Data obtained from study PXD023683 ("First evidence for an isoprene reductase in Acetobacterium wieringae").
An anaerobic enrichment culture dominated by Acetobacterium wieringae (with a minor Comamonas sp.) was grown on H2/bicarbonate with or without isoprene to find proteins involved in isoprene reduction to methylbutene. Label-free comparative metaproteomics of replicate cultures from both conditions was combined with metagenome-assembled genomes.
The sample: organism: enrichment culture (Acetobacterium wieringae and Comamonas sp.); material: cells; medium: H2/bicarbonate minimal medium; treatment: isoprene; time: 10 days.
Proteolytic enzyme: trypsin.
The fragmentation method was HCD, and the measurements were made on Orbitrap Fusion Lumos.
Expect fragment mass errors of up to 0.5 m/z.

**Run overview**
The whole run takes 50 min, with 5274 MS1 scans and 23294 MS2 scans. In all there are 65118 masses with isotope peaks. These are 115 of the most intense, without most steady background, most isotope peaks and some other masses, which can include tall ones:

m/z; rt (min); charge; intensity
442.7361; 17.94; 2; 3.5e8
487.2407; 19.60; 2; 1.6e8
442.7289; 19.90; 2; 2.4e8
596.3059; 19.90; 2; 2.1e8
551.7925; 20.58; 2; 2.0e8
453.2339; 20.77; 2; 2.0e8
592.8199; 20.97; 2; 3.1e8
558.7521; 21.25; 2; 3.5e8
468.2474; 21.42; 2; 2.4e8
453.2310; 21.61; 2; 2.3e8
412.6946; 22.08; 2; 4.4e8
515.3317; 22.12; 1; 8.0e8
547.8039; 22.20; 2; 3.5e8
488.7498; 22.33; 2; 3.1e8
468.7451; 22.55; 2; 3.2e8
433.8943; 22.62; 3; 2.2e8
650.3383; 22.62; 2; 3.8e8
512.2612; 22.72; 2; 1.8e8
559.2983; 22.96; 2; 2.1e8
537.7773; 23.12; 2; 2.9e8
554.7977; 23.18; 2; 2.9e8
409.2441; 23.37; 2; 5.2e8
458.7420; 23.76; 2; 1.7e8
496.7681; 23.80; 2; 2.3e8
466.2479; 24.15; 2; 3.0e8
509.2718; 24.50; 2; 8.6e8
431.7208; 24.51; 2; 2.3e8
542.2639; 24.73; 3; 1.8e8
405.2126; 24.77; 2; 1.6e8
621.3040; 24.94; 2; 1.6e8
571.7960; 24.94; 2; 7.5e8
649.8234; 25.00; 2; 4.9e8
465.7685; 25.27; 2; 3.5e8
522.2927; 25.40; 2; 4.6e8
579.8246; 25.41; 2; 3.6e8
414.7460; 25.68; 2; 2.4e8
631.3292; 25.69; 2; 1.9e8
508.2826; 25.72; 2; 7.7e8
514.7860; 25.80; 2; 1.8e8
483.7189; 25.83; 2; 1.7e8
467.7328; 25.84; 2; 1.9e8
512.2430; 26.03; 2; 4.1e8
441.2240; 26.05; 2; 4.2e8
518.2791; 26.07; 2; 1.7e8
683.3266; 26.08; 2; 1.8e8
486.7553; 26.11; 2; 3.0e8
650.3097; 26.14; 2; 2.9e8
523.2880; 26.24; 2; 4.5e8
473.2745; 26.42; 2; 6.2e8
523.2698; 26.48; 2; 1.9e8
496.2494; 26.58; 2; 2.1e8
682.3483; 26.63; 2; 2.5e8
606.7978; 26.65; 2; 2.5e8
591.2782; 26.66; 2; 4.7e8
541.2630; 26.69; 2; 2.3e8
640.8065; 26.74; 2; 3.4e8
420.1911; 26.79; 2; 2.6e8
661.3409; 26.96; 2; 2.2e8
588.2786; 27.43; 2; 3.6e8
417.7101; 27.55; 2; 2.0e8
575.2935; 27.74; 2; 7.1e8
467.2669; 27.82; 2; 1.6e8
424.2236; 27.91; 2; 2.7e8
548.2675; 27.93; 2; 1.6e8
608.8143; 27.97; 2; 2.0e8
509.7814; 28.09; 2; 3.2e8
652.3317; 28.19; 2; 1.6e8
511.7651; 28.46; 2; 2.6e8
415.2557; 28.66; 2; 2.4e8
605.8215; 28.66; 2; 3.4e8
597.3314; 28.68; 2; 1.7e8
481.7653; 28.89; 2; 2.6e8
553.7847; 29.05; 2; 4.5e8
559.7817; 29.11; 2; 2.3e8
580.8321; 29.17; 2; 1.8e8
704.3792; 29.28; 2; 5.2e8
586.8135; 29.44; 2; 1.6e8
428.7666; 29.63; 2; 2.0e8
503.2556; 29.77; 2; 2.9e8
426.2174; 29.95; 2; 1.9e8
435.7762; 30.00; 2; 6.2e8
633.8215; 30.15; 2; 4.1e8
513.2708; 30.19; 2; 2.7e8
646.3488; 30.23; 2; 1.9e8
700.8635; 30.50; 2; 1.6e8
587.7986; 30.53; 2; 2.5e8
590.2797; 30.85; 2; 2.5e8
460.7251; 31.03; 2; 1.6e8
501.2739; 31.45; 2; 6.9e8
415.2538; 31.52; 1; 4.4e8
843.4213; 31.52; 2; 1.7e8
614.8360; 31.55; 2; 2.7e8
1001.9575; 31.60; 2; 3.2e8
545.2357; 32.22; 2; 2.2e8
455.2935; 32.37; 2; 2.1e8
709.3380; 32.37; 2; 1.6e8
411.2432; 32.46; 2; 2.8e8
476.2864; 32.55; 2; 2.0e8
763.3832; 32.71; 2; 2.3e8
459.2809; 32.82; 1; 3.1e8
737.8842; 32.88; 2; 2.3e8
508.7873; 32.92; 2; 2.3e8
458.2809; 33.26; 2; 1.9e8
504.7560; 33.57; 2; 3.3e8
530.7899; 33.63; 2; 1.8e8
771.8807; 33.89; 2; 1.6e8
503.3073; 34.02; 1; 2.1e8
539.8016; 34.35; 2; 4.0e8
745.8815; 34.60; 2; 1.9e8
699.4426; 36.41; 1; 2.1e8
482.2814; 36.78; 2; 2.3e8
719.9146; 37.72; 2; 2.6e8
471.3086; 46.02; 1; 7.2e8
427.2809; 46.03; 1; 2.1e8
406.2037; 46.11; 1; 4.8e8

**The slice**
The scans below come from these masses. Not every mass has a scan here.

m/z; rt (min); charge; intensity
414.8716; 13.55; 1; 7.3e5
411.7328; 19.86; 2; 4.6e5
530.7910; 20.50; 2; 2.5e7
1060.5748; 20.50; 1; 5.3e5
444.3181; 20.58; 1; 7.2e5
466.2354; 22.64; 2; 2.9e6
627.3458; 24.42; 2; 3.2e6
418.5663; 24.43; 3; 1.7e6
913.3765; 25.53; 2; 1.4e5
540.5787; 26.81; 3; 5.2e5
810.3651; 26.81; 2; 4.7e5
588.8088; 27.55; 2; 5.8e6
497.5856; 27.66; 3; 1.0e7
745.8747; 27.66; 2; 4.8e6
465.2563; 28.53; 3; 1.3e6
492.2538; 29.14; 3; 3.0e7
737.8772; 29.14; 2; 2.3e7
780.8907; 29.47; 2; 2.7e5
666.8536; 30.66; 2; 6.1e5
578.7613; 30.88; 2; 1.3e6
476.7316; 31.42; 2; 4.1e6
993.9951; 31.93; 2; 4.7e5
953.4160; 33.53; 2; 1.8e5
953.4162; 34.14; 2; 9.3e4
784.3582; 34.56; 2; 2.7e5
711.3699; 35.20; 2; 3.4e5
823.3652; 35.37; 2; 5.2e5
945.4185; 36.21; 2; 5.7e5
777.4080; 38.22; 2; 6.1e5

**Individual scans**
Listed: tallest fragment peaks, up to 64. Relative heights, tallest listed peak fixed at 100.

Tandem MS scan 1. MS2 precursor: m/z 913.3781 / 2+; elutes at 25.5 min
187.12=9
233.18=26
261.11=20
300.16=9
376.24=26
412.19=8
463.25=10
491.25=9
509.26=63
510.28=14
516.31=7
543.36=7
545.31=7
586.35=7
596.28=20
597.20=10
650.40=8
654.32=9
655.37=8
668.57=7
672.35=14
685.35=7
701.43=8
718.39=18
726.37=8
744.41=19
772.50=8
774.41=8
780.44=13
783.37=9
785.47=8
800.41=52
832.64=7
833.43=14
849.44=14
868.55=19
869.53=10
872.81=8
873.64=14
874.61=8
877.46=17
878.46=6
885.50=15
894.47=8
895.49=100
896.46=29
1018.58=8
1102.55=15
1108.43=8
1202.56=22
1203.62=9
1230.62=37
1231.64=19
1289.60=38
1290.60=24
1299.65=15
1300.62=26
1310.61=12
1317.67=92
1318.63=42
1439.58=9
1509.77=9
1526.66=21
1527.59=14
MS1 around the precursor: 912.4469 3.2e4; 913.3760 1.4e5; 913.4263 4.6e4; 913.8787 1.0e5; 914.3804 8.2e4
First choice: DAISESDRNNQSPYDD
Match probability: 99%
Labelled peaks: [(187.12, "b2"), (300.16, "b3"), (412.19, "y3"), (491.25, "y4-H2O"), (509.26, "y4"), (510.28, "y4 M+1"), (516.31, "b5"), (586.35, "b6-NH3"), (596.28, "y5"), (597.20, "y5 M+1"), (718.39, "b7"), (1102.55, "b10"), (1108.43, "y9"), (1202.56, "a11"), (1230.62, "b11"), (1231.64, "b11 M+1"), (1289.60, "a12"), (1299.65, "b12-H2O"), (1300.62, "b12-NH3"), (1310.61, "y11"), (1317.67, "b12"), (1318.63, "b12 M+1"), (1439.58, "y12"), (1526.66, "y13"), (1527.59, "y13 M+1")]

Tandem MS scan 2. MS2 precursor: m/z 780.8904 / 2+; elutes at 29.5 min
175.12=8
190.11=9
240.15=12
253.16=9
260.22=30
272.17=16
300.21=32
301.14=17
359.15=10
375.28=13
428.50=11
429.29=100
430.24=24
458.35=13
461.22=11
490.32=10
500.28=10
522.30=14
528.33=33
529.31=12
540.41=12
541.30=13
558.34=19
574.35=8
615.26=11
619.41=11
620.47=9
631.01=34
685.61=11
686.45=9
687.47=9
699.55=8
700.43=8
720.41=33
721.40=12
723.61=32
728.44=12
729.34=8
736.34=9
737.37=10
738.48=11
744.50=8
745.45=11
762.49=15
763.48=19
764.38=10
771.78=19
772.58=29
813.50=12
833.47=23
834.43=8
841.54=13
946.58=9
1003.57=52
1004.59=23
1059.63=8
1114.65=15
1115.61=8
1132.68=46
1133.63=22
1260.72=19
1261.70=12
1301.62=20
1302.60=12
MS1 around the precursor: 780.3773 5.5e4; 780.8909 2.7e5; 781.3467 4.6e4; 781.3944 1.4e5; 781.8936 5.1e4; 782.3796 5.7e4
First choice: DGQKEGLITEDDLK
Match probability: 99%
Labelled peaks: [(260.22, "y2"), (301.14, "b3"), (375.28, "y3"), (429.29, "b4"), (430.24, "b4 M+1"), (490.32, "y4"), (541.30, "b5-NH3"), (558.34, "b5"), (615.26, "b6"), (619.41, "y5"), (631.01, "y11^2"), (720.41, "y6"), (721.40, "y6 M+1"), (723.61, "y13^2"), (728.44, "b7"), (813.50, "a8"), (833.47, "y7"), (834.43, "y7 M+1"), (841.54, "b8"), (946.58, "y8"), (1003.57, "y9"), (1004.59, "y9 M+1"), (1114.65, "y10-H2O"), (1132.68, "y10"), (1133.63, "y10 M+1"), (1260.72, "y11"), (1261.70, "y11 M+1"), (1301.62, "b12"), (1302.60, "b12 M+1")]

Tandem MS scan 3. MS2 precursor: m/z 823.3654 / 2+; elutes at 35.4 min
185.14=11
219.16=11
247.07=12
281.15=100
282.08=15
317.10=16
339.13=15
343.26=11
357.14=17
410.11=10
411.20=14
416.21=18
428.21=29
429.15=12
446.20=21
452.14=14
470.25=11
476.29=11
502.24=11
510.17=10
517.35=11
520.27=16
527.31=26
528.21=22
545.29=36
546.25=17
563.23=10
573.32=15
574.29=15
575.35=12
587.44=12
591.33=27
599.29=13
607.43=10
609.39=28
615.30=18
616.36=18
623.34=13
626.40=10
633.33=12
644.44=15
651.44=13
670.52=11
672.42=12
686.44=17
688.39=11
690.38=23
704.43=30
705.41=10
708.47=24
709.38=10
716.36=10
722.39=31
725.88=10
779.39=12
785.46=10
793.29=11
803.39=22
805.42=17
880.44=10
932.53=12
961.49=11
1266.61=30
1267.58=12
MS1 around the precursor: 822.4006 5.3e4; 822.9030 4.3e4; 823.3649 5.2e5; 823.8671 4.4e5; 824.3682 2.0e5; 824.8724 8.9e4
First choice: IDGTTYAVENSDVFD
Match probability: 85%
Labelled peaks: [(281.15, "y2"), (470.25, "b5-H2O"), (623.34, "a6"), (633.33, "b6-H2O"), (651.44, "b6"), (704.43, "b7-H2O"), (705.41, "b7-H2O M+1"), (722.39, "b7"), (803.39, "b8-H2O"), (932.53, "b9-H2O"), (1266.61, "b12"), (1267.58, "b12 M+1")]

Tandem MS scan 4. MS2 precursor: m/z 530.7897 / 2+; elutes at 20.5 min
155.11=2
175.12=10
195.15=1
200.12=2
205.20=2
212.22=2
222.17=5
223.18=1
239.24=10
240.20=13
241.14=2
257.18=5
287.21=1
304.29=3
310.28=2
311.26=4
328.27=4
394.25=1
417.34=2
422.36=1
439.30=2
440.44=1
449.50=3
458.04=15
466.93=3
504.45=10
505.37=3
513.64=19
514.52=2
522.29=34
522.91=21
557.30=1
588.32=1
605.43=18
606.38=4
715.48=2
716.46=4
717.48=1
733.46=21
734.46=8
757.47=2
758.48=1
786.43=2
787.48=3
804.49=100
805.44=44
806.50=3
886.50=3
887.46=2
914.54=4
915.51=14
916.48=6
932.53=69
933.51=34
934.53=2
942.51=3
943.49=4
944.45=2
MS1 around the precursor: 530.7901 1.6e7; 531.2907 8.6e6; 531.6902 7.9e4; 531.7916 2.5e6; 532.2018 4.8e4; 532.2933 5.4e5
First choice: KQAQTSIER
Match probability: 99%
Labelled peaks: [(175.12, "y1"), (239.24, "b2-H2O"), (240.20, "b2-NH3"), (257.18, "b2"), (304.29, "y2"), (311.26, "b3-NH3"), (328.27, "b3"), (417.34, "y3"), (458.04, "y8-H2O^2"), (466.93, "y8^2"), (504.45, "y4"), (505.37, "y4 M+1"), (605.43, "y5"), (606.38, "y5 M+1"), (716.46, "y6-NH3"), (717.48, "y6-NH3 M+1"), (733.46, "y6"), (734.46, "y6 M+1"), (757.47, "b7"), (787.48, "y7-NH3"), (804.49, "y7"), (805.44, "y7 M+1"), (886.50, "b8"), (887.46, "b8 M+1"), (914.54, "y8-H2O"), (915.51, "y8-NH3"), (916.48, "y8-NH3 M+1"), (932.53, "y8"), (933.51, "y8 M+1")]

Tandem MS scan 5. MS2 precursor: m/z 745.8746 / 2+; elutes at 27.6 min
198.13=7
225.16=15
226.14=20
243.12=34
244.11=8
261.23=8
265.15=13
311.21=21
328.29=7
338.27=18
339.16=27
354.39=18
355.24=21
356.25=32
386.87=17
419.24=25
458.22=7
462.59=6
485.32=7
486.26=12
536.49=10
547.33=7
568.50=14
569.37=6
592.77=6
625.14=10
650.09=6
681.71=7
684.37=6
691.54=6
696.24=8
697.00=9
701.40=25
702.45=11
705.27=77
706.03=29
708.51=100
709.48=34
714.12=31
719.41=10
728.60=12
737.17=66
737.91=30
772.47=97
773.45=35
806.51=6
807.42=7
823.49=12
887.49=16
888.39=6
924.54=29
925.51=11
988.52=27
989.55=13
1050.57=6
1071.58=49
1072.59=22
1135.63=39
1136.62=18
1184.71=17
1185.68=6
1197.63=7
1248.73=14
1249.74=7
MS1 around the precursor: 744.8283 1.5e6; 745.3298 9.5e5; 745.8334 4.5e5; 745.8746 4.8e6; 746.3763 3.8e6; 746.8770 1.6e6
First choice: QNIFTDPQKPM(+15.99)R
Match probability: 99%
Labelled peaks: [(225.16, "b2-H2O"), (226.14, "b2-NH3"), (243.12, "b2"), (328.29, "a3"), (338.27, "b3-H2O"), (339.16, "b3-NH3"), (356.25, "b3"), (386.87, "y6^2"), (419.24, "y3"), (485.32, "b4-H2O"), (486.26, "b4-NH3"), (547.33, "y4"), (568.50, "y9^2"), (625.14, "y10^2"), (701.40, "b6-H2O"), (702.45, "b6-H2O M+1"), (719.41, "b6"), (737.17, "prec-H2O^2"), (772.47, "y6"), (773.45, "y6 M+1"), (887.49, "y7"), (888.39, "y7 M+1"), (988.52, "y8"), (989.55, "y8 M+1"), (1072.59, "b9"), (1135.63, "y9"), (1136.62, "y9 M+1"), (1248.73, "y10"), (1249.74, "y10 M+1")]

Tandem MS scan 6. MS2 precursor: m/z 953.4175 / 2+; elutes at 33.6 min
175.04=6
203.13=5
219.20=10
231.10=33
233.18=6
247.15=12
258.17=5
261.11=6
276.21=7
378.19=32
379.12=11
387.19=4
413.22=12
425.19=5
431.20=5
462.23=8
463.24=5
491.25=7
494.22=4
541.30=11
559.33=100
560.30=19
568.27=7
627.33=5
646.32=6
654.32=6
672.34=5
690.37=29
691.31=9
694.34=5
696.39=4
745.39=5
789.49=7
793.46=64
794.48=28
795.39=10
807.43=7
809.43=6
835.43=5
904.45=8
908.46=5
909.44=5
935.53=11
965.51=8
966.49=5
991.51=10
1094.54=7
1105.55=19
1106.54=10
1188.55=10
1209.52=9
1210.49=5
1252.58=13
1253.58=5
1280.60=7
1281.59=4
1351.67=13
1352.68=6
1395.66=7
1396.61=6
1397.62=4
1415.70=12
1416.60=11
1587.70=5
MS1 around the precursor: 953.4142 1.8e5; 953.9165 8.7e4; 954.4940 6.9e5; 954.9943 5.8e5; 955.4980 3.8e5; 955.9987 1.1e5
First choice: TEFLYM(+15.99)NSDVMPGEEK
Match probability: 99%
Labelled peaks: [(203.13, "a2"), (231.10, "b2"), (258.17, "y2-H2O"), (276.21, "y2"), (378.19, "b3"), (379.12, "b3 M+1"), (387.19, "y3-H2O"), (462.23, "y4"), (491.25, "b4"), (541.30, "y5-H2O"), (559.33, "y5"), (560.30, "y5 M+1"), (654.32, "b5"), (672.34, "y6-H2O"), (690.37, "y6"), (691.31, "y6 M+1"), (789.49, "y7"), (904.45, "y8"), (991.51, "y9"), (1105.55, "y10"), (1106.54, "y10 M+1"), (1188.55, "a10"), (1252.58, "y11"), (1253.58, "y11 M+1"), (1415.70, "y12"), (1416.60, "y12 M+1")]

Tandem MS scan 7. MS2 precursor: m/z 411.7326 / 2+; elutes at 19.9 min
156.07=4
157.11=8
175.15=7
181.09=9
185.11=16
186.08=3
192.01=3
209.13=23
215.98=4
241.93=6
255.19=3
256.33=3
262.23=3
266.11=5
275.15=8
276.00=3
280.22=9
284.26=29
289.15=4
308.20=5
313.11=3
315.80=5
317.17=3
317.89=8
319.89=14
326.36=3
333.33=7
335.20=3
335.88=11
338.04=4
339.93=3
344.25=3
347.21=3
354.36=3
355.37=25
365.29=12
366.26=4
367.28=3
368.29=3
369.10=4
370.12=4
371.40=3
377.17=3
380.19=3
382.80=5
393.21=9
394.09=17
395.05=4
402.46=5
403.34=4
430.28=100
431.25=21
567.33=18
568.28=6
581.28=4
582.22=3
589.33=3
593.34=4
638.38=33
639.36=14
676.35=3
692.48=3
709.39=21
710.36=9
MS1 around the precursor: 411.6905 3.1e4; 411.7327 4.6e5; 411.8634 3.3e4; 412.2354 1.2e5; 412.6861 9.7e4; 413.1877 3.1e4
First choice: IAAHPGTR
Match probability: 99%
Labelled peaks: [(175.15, "y1"), (185.11, "b2"), (256.33, "b3"), (275.15, "y5-H2O^2"), (284.26, "y5^2"), (319.89, "y6^2"), (333.33, "y3"), (355.37, "y7^2"), (365.29, "a4"), (393.21, "b4"), (430.28, "y4"), (431.25, "y4 M+1"), (567.33, "y5"), (568.28, "y5 M+1"), (638.38, "y6"), (639.36, "y6 M+1"), (709.39, "y7"), (710.36, "y7 M+1")]

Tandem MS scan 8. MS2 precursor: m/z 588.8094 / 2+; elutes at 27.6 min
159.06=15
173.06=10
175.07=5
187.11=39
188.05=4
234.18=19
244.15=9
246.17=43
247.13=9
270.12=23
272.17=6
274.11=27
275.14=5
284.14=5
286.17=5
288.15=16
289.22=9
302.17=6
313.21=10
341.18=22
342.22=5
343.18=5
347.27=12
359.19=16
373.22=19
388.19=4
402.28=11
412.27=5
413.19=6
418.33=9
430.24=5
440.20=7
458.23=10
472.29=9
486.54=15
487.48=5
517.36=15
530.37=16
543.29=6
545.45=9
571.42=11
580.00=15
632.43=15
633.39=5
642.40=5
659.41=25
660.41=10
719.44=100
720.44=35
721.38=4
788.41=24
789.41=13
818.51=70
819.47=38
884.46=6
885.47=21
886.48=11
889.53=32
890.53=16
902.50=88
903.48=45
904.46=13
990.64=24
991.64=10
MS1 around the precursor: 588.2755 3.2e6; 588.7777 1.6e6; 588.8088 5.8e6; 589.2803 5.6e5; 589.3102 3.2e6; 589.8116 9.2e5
First choice: GETAVSDVAISK
Match probability: 99%
Labelled peaks: [(159.06, "a2"), (187.11, "b2"), (234.18, "y2"), (270.12, "b3-H2O"), (288.15, "b3"), (341.18, "b4-H2O"), (347.27, "y3"), (359.19, "b4"), (418.33, "y4"), (430.24, "a5"), (440.20, "b5-H2O"), (458.23, "b5"), (517.36, "y5"), (580.00, "prec-H2O^2"), (632.43, "y6"), (633.39, "y6 M+1"), (642.40, "b7-H2O"), (719.44, "y7"), (720.44, "y7 M+1"), (818.51, "y8"), (819.47, "y8 M+1"), (889.53, "y9"), (890.53, "y9 M+1"), (990.64, "y10"), (991.64, "y10 M+1")]

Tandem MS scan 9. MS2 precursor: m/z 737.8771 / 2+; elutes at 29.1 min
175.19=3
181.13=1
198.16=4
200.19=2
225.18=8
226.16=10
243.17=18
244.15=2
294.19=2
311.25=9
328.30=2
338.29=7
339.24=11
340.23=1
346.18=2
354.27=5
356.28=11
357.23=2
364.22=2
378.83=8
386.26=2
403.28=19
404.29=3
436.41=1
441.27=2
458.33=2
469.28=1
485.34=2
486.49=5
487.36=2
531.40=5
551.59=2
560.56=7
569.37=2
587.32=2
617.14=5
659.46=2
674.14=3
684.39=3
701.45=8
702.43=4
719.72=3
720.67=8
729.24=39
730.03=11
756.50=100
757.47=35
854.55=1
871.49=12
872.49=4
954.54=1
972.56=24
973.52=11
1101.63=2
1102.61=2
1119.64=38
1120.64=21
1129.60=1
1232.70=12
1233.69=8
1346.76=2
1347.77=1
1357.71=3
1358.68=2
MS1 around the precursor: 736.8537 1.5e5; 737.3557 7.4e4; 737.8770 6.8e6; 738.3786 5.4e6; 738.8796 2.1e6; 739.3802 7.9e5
Relative to scan 5, this peptide measures about 15.99 Da lighter. The peaks in common include that scan's b2 and b3. Shifted by that mass, divided by the ion's charge: that scan's y3 to 403.28, y4 to 531.40, y6 to 756.50, y6^2 to 378.83, y7 to 871.49.
First choice: QNIFTDPQKPMR
Match probability: 99%
Labelled peaks: [(175.19, "y1"), (225.18, "b2-H2O"), (226.16, "b2-NH3"), (243.17, "b2"), (328.30, "a3"), (338.29, "b3-H2O"), (339.24, "b3-NH3"), (356.28, "b3"), (357.23, "b3 M+1"), (378.83, "y6^2"), (403.28, "y3"), (404.29, "y3 M+1"), (485.34, "b4-H2O"), (531.40, "y4"), (560.56, "y9^2"), (587.32, "b5-NH3"), (617.14, "y10^2"), (659.46, "y5"), (674.14, "y11^2"), (701.45, "b6-H2O"), (729.24, "prec-H2O^2"), (756.50, "y6"), (757.47, "y6 M+1"), (871.49, "y7"), (872.49, "y7 M+1"), (972.56, "y8"), (973.52, "y8 M+1"), (1101.63, "y9-H2O"), (1102.61, "y9-NH3"), (1119.64, "y9"), (1120.64, "y9 M+1"), (1232.70, "y10"), (1233.69, "y10 M+1")]

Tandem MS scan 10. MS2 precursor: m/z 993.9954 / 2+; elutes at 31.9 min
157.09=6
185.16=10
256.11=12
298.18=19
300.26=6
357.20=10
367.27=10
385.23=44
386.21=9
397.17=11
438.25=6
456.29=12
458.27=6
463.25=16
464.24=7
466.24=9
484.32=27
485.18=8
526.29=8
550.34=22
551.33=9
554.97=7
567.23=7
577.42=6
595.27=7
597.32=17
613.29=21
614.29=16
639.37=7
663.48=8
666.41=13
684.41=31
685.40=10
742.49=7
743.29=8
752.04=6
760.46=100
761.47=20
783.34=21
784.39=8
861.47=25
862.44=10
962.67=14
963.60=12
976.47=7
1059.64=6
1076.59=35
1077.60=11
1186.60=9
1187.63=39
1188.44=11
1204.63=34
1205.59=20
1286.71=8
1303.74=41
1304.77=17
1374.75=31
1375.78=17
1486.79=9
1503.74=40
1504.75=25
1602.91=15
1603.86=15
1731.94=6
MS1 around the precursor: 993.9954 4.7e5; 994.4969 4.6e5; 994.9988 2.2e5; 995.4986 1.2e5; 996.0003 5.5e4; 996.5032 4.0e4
First choice: SPAEVEAVQNTTPLSGMQK
Match probability: 99%
Labelled peaks: [(157.09, "a2"), (185.16, "b2"), (256.11, "b3"), (357.20, "a4"), (367.27, "b4-H2O"), (385.23, "b4"), (386.21, "b4 M+1"), (456.29, "a5"), (463.25, "y4"), (464.24, "y4 M+1"), (466.24, "b5-H2O"), (484.32, "b5"), (485.18, "b5 M+1"), (550.34, "y5"), (551.33, "y5 M+1"), (595.27, "b6-H2O"), (613.29, "b6"), (663.48, "y6"), (666.41, "b7-H2O"), (684.41, "b7"), (685.40, "b7 M+1"), (742.49, "y7-H2O"), (760.46, "y7"), (761.47, "y7 M+1"), (783.34, "b8"), (784.39, "b8 M+1"), (861.47, "y8"), (862.44, "y8 M+1"), (962.67, "y9"), (1059.64, "y10-NH3"), (1076.59, "y10"), (1077.60, "y10 M+1"), (1186.60, "y11-H2O"), (1187.63, "y11-NH3"), (1188.44, "y11-NH3 M+1"), (1204.63, "y11"), (1205.59, "y11 M+1"), (1286.71, "y12-NH3"), (1303.74, "y12"), (1304.77, "y12 M+1"), (1374.75, "y13"), (1375.78, "y13 M+1"), (1486.79, "y14-NH3"), (1503.74, "y14"), (1504.75, "y14 M+1"), (1602.91, "y15"), (1603.86, "y15 M+1"), (1731.94, "y16")]

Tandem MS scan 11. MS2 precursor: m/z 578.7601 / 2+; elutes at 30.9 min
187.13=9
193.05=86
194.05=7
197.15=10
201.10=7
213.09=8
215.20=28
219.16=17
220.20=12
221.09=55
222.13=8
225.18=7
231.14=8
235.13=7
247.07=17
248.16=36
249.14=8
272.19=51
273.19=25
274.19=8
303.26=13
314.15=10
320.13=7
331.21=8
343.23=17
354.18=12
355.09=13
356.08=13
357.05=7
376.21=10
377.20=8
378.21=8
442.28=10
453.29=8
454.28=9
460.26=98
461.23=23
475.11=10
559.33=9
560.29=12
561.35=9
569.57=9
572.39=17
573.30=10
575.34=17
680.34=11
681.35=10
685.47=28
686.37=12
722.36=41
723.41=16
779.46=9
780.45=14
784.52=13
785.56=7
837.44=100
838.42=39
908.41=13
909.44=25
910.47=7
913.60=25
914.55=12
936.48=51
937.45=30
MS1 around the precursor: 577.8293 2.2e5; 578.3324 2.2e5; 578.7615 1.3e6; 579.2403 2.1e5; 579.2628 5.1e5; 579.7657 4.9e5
First choice: GYVDFDPDTK
Match probability: 85%
Labelled peaks: [(193.05, "a2"), (221.09, "b2"), (231.14, "y2-NH3"), (248.16, "y2"), (320.13, "b3"), (442.28, "y4-H2O"), (460.26, "y4"), (461.23, "y4 M+1"), (575.34, "y5"), (722.36, "y6"), (723.41, "y6 M+1"), (837.44, "y7"), (838.42, "y7 M+1"), (909.44, "b8"), (910.47, "b8 M+1"), (936.48, "y8"), (937.45, "y8 M+1")]

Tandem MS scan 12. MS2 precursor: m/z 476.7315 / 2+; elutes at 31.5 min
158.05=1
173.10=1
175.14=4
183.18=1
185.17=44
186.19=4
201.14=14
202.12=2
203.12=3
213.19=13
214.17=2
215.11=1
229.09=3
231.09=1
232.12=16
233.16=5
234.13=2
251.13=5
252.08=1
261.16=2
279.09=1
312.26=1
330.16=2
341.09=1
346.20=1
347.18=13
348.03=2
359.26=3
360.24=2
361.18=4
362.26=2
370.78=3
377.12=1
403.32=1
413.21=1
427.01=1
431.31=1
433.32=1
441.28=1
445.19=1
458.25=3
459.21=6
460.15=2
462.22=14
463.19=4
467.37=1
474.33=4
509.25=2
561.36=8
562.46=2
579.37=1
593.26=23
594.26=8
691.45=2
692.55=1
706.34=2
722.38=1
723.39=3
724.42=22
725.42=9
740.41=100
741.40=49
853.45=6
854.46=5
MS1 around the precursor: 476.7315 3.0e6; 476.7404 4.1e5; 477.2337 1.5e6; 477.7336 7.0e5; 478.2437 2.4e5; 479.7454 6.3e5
First choice: VIFMDDGR
Match probability: 95%
Labelled peaks: [(175.14, "y1"), (185.17, "a2"), (213.19, "b2"), (232.12, "y2"), (347.18, "y3"), (360.24, "b3"), (370.78, "y6^2"), (462.22, "y4"), (463.19, "y4 M+1"), (593.26, "y5"), (594.26, "y5 M+1"), (723.39, "y6-NH3"), (740.41, "y6"), (741.40, "y6 M+1"), (853.45, "y7")]

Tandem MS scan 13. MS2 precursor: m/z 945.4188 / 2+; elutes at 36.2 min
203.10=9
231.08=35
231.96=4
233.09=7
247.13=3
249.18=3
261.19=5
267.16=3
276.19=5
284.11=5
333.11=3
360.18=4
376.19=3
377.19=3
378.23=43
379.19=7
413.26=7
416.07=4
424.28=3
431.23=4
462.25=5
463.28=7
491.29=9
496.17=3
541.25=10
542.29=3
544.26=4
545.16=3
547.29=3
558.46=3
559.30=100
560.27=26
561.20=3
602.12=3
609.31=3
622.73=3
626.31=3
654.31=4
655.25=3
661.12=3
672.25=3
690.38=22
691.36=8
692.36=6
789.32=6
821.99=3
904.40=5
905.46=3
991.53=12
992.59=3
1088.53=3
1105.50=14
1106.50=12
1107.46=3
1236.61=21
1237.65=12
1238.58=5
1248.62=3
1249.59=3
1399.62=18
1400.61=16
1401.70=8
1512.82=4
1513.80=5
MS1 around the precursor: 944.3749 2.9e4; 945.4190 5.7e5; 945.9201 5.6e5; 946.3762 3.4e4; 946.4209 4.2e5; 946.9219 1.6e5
Compared with scan 6, this peptide measures about 16.00 Da lighter. Shared peaks include that scan's y2, y4, y5, y6, y7, y8, y9 and y10. Moved by the same mass: scan 6's y11 to 1236.61, y12 to 1399.62.
First choice: TEFLYMNSDVMPGEEK
Match probability: 99%
Labelled peaks: [(203.10, "a2"), (231.08, "b2"), (276.19, "y2"), (360.18, "b3-H2O"), (378.23, "b3"), (379.19, "b3 M+1"), (462.25, "y4"), (463.28, "a4"), (491.29, "b4"), (541.25, "y5-H2O"), (559.30, "y5"), (560.27, "y5 M+1"), (626.31, "a5"), (654.31, "b5"), (672.25, "y6-H2O"), (690.38, "y6"), (691.36, "y6 M+1"), (789.32, "y7"), (904.40, "y8"), (905.46, "y8 M+1"), (991.53, "y9"), (992.59, "y9 M+1"), (1088.53, "y10-NH3"), (1105.50, "y10"), (1106.50, "y10 M+1"), (1236.61, "y11"), (1237.65, "y11 M+1"), (1399.62, "y12"), (1400.61, "y12 M+1"), (1512.82, "y13")]

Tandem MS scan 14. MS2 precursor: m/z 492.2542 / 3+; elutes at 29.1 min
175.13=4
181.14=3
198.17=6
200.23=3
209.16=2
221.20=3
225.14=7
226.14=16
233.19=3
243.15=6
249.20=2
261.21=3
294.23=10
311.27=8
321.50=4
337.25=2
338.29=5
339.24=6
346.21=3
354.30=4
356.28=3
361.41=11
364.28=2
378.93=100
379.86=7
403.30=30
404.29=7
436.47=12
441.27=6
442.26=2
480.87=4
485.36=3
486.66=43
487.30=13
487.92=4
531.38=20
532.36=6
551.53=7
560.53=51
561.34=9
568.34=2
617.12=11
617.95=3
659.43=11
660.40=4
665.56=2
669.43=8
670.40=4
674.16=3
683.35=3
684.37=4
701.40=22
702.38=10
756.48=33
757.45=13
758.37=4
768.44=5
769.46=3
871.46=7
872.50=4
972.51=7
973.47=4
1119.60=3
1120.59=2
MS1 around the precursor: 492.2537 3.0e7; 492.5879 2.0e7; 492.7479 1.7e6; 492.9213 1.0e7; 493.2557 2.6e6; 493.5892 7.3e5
The same neutral mass as scan 9, at another charge and at about the same time. Recurring here: that scan's y5, y6, y6^2, y7, y8, y9, y9^2 and y10^2.
First choice: QNIFTDPQKPMR
Match probability: 99%
Labelled peaks: [(175.13, "y1"), (225.14, "b2-H2O"), (226.14, "b2-NH3"), (243.15, "b2"), (338.29, "b3-H2O"), (339.24, "b3-NH3"), (356.28, "b3"), (378.93, "y6^2"), (403.30, "y3"), (404.29, "y3 M+1"), (436.47, "y7^2"), (485.36, "b4-H2O"), (531.38, "y4"), (532.36, "y4 M+1"), (560.53, "y9^2"), (617.12, "y10^2"), (659.43, "y5"), (660.40, "y5 M+1"), (701.40, "b6-H2O"), (702.38, "b6-H2O M+1"), (756.48, "y6"), (757.45, "y6 M+1"), (871.46, "y7"), (872.50, "y7 M+1"), (972.51, "y8"), (973.47, "y8 M+1"), (1119.60, "y9"), (1120.59, "y9 M+1")]

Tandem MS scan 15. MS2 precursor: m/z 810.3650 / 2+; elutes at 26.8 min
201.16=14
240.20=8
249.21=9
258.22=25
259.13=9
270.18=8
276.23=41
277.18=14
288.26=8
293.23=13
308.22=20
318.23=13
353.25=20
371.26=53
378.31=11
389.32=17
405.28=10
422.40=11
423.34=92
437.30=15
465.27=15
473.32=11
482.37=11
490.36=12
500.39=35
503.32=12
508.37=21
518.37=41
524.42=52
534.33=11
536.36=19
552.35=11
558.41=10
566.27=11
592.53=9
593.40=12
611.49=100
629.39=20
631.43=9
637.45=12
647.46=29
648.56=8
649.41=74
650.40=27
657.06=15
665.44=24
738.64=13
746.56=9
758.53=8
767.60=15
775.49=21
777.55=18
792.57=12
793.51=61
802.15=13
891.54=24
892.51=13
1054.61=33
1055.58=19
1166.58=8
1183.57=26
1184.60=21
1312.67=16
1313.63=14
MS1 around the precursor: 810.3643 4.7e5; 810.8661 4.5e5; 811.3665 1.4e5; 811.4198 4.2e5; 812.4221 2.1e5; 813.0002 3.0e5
First choice: SGYEEYNKPEFEK
Match probability: 99%
Labelled peaks: [(258.22, "y2-H2O"), (276.23, "y2"), (308.22, "b3"), (389.32, "y6^2"), (405.28, "y3-H2O"), (423.34, "y3"), (437.30, "b4"), (534.33, "y4-H2O"), (552.35, "y4"), (566.27, "b5"), (592.53, "y9^2"), (631.43, "y5-H2O"), (649.41, "y5"), (650.40, "y5 M+1"), (657.06, "y10^2"), (738.64, "y11^2"), (777.55, "y6"), (891.54, "y7"), (892.51, "y7 M+1"), (1054.61, "y8"), (1055.58, "y8 M+1"), (1166.58, "y9-NH3"), (1183.57, "y9"), (1184.60, "y9 M+1"), (1312.67, "y10"), (1313.63, "y10 M+1")]

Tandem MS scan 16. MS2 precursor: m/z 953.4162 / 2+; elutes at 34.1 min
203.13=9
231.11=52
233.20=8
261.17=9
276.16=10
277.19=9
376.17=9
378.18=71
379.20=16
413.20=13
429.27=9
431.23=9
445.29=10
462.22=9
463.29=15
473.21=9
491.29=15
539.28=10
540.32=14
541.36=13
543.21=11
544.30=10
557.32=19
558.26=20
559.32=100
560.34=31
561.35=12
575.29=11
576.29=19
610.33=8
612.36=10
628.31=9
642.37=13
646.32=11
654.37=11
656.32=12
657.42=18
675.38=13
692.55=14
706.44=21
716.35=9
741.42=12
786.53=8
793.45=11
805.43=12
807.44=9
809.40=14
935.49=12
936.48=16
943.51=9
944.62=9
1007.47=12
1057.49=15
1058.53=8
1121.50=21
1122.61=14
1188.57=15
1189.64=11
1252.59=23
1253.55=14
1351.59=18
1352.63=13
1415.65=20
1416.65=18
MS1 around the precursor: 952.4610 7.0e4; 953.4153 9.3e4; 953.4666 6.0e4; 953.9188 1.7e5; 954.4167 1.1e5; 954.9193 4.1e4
The same precursor as scan 6. A modification may sit on another residue here, which would move the fragments between the two sites. Recurring here: that scan's b3, b4, b5, y2, y4, y5, y11 and y12.
First choice: TEFLYMNSDVM(+15.99)PGEEK
Match probability: 99%
Labelled peaks: [(203.13, "a2"), (231.11, "b2"), (276.16, "y2"), (378.18, "b3"), (379.20, "b3 M+1"), (462.22, "y4"), (463.29, "a4"), (473.21, "b4-H2O"), (491.29, "b4"), (559.32, "y5"), (560.34, "y5 M+1"), (654.37, "b5"), (706.44, "y6"), (805.43, "y7"), (944.62, "prec-H2O^2"), (1007.47, "y9"), (1121.50, "y10"), (1122.61, "y10 M+1"), (1252.59, "y11"), (1253.55, "y11 M+1"), (1415.65, "y12"), (1416.65, "y12 M+1")]

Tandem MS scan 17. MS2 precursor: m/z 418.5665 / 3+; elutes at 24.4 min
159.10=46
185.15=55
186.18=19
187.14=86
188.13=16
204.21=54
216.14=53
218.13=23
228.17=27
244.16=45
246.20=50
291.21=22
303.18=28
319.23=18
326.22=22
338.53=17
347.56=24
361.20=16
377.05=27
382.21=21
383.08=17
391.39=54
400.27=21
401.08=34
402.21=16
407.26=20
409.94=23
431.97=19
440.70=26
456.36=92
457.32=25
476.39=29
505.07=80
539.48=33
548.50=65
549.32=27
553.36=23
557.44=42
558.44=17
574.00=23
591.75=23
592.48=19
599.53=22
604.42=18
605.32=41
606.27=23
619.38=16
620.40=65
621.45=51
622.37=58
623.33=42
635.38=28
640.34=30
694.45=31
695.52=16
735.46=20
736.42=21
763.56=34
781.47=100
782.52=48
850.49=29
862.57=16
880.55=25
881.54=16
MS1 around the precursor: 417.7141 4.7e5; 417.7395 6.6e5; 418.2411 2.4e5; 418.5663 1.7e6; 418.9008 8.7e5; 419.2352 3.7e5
First choice: ASSGAVSHTPIVK
Match probability: 99%
Labelled peaks: [(159.10, "b2"), (218.13, "a3"), (246.20, "y2"), (303.18, "b4"), (391.39, "y7^2"), (440.70, "y8^2"), (456.36, "y4"), (457.32, "y4 M+1"), (476.39, "y9^2"), (505.07, "y10^2 or b11^2"), (548.50, "y11^2"), (557.44, "y5"), (558.44, "y5 M+1"), (694.45, "y6"), (695.52, "y6 M+1"), (781.47, "y7"), (782.52, "y7 M+1"), (862.57, "y8-H2O"), (880.55, "y8"), (881.54, "y8 M+1")]

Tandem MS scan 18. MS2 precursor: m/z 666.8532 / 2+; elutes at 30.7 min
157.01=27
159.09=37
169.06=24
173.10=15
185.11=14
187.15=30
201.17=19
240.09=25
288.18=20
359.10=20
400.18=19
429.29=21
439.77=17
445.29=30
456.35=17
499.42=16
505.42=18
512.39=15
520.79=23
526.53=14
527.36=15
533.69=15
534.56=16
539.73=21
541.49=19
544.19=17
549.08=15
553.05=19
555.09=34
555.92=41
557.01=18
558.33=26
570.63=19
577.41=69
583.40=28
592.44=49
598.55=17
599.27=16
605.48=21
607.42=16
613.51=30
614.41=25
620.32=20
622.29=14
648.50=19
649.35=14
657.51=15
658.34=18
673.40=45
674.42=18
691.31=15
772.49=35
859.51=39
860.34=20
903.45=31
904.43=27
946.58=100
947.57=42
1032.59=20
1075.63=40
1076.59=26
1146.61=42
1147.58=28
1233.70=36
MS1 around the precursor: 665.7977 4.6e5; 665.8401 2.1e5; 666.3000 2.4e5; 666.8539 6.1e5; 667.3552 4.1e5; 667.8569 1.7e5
First choice: VSAESSVDINLAK
Match probability: 99%
Labelled peaks: [(159.09, "a2"), (169.06, "b2-H2O"), (187.15, "b2"), (201.17, "y2-NH3"), (240.09, "b3-H2O"), (445.29, "y4"), (558.33, "y5"), (673.40, "y6"), (674.42, "y6 M+1"), (772.49, "y7"), (859.51, "y8"), (860.34, "y8 M+1"), (946.58, "y9"), (947.57, "y9 M+1"), (1075.63, "y10"), (1076.59, "y10 M+1"), (1146.61, "y11"), (1147.58, "y11 M+1"), (1233.70, "y12")]

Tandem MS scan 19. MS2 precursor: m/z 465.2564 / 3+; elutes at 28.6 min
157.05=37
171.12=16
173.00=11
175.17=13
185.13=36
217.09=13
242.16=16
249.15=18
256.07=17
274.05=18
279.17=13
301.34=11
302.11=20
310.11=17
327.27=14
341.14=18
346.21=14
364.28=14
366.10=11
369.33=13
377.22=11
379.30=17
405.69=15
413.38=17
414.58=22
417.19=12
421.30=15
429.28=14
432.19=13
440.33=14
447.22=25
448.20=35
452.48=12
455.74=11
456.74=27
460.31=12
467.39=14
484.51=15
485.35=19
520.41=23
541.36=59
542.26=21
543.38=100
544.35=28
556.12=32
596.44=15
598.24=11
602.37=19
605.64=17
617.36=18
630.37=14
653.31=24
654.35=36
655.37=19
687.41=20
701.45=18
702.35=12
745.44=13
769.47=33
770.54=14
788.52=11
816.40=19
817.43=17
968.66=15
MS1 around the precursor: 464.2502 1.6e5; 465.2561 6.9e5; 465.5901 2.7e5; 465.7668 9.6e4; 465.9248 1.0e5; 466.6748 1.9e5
First choice: LAVAAAQDLGATHR
Match probability: 99%
Labelled peaks: [(157.05, "a2 or y1-H2O"), (175.17, "y1"), (185.13, "b2"), (413.38, "y3"), (455.74, "b10^2"), (520.41, "y10^2"), (541.36, "y5"), (542.26, "y5 M+1"), (556.12, "y11^2"), (605.64, "y12^2"), (654.35, "y6"), (655.37, "y6 M+1"), (769.47, "y7"), (770.54, "y7 M+1"), (968.66, "y9")]

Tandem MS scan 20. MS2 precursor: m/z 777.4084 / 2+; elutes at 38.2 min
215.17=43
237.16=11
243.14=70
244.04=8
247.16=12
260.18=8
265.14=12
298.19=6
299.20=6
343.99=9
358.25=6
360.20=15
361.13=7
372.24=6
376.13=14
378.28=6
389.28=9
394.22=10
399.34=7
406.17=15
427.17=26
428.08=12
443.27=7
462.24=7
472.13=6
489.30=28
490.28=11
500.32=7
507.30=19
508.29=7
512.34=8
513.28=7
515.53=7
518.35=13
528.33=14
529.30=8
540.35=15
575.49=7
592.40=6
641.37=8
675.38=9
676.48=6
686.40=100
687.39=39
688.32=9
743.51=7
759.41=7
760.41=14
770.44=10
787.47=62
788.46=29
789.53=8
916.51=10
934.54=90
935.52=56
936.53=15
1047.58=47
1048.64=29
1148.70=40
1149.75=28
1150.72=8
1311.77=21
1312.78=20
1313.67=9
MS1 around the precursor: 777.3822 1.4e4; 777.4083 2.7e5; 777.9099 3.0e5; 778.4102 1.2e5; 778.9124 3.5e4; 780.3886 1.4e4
First choice: LEYTLFTPAEEIK
Match probability: 99%
Labelled peaks: [(215.17, "a2"), (243.14, "b2"), (260.18, "y2"), (343.99, "y6^2"), (372.24, "y3-NH3"), (378.28, "a3"), (389.28, "y3"), (394.22, "y7^2"), (406.17, "b3"), (489.30, "b4-H2O"), (490.28, "b4-H2O M+1"), (500.32, "y4-H2O"), (507.30, "b4"), (508.29, "b4 M+1"), (515.53, "y9-H2O^2"), (518.35, "y4"), (592.40, "a5"), (686.40, "y6"), (687.39, "y6 M+1"), (770.44, "y7-NH3"), (787.47, "y7"), (788.46, "y7 M+1"), (916.51, "y8-H2O"), (934.54, "y8"), (935.52, "y8 M+1"), (1047.58, "y9"), (1048.64, "y9 M+1"), (1148.70, "y10"), (1149.75, "y10 M+1"), (1311.77, "y11"), (1312.78, "y11 M+1")]

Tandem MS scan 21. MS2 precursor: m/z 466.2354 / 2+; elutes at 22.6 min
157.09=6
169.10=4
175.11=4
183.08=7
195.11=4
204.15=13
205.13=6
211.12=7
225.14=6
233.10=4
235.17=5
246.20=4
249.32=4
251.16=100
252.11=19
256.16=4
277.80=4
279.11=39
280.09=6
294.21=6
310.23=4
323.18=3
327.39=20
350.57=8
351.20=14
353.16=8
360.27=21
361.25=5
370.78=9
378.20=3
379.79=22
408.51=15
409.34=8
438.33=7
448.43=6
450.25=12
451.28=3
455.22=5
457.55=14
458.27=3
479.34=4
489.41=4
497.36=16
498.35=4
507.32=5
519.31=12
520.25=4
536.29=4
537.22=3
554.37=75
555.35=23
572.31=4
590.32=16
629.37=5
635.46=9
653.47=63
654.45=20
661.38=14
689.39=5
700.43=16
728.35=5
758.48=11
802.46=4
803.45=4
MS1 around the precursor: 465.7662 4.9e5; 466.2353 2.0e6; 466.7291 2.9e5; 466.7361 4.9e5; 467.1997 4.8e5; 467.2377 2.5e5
First choice: DYVGHGVGK
Match probability: 99%
Labelled peaks: [(204.15, "y2"), (251.16, "a2"), (279.11, "b2"), (327.39, "y7^2"), (360.27, "y4"), (361.25, "y4 M+1"), (378.20, "b3"), (457.55, "prec-H2O^2"), (479.34, "y5-H2O"), (497.36, "y5"), (498.35, "y5 M+1"), (554.37, "y6"), (555.35, "y6 M+1"), (572.31, "b5"), (629.37, "b6"), (635.46, "y7-H2O"), (653.47, "y7"), (654.45, "y7 M+1"), (700.43, "a7"), (728.35, "b7")]

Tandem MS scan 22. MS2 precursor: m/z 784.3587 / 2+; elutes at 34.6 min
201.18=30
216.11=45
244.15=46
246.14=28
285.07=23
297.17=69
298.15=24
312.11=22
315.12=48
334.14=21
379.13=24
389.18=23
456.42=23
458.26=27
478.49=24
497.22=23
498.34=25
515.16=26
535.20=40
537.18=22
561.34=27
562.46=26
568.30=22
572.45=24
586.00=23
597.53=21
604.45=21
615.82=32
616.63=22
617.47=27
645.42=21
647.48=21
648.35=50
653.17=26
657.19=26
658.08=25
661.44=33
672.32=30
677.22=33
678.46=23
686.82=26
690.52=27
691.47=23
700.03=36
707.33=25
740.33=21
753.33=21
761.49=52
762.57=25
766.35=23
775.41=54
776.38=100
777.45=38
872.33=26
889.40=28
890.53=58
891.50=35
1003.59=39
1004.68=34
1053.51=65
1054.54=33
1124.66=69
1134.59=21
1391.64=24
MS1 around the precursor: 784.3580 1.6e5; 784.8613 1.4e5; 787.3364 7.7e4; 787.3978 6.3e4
First choice: EANEAYEILSDADK
Match probability: 99%
Labelled peaks: [(201.18, "b2"), (244.15, "y2-H2O"), (297.17, "b3-H2O"), (315.12, "b3"), (497.22, "b5-H2O"), (498.34, "b5-NH3"), (515.16, "b5"), (535.20, "y5"), (648.35, "y6"), (761.49, "y7"), (762.57, "y7 M+1"), (775.41, "prec-H2O^2"), (890.53, "y8"), (891.50, "y8 M+1"), (1053.51, "y9"), (1054.54, "y9 M+1"), (1124.66, "y10")]

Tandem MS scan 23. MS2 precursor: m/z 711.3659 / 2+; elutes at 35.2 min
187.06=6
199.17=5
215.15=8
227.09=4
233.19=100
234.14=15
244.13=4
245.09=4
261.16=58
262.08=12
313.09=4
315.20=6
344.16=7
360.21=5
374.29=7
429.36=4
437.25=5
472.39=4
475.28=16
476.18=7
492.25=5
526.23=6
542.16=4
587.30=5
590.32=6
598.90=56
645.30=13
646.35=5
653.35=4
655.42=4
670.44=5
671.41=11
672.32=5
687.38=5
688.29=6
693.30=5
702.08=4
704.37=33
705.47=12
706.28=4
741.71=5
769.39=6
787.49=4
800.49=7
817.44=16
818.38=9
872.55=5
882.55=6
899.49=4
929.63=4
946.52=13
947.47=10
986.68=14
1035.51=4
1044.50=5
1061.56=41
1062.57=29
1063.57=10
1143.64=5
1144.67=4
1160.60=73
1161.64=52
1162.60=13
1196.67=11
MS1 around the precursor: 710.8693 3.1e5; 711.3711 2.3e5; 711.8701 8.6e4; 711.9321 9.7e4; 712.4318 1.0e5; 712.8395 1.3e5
First choice: FIVDEINDTINK selected as M+1
Match probability: 55%
Next best: FIVDEINDTIN(+0.98)K - 30%
The extra dalton could be deamidation or an isotope peak.
Labelled peaks (top candidate): [(233.19, "a2"), (261.16, "y2 or b2"), (360.21, "b3"), (374.29, "y3"), (475.28, "b4 or y4"), (587.30, "b5-NH3"), (590.32, "y5"), (687.38, "y6-NH3"), (702.08, "prec-H2O^2"), (704.37, "y6"), (705.47, "y6 M+1"), (800.49, "y7-NH3"), (817.44, "y7"), (818.38, "y7 M+1"), (946.52, "y8"), (947.47, "y8 M+1"), (1044.50, "y9-NH3"), (1061.56, "y9"), (1062.57, "y9 M+1"), (1160.60, "y10"), (1161.64, "y10 M+1")]

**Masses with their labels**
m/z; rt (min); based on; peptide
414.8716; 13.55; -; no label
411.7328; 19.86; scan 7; IAAHPGTR
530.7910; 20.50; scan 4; KQAQTSIER
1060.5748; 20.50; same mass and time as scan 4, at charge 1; KQAQTSIER
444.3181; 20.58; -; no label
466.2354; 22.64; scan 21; DYVGHGVGK
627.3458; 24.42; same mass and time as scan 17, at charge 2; ASSGAVSHTPIVK
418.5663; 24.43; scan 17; ASSGAVSHTPIVK
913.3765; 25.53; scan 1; DAISESDRNNQSPYDD
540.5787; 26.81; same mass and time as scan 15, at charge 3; SGYEEYNKPEFEK
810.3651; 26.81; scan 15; SGYEEYNKPEFEK
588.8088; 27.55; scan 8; GETAVSDVAISK
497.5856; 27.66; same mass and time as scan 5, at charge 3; QNIFTDPQKPM(+15.99)R
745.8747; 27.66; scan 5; QNIFTDPQKPM(+15.99)R
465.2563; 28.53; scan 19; LAVAAAQDLGATHR
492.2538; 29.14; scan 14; QNIFTDPQKPMR
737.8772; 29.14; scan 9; QNIFTDPQKPMR
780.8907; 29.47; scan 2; DGQKEGLITEDDLK
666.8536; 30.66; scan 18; VSAESSVDINLAK
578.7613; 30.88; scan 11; GYVDFDPDTK
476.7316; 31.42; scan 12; VIFMDDGR
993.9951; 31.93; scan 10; SPAEVEAVQNTTPLSGMQK
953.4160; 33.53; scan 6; TEFLYM(+15.99)NSDVMPGEEK
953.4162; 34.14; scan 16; TEFLYMNSDVM(+15.99)PGEEK
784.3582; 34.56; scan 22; EANEAYEILSDADK
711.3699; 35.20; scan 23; FIVDEINDTINK selected as M+1 (uncertain)
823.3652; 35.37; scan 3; IDGTTYAVENSDVFD
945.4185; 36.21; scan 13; TEFLYMNSDVMPGEEK
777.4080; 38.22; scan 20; LEYTLFTPAEEIK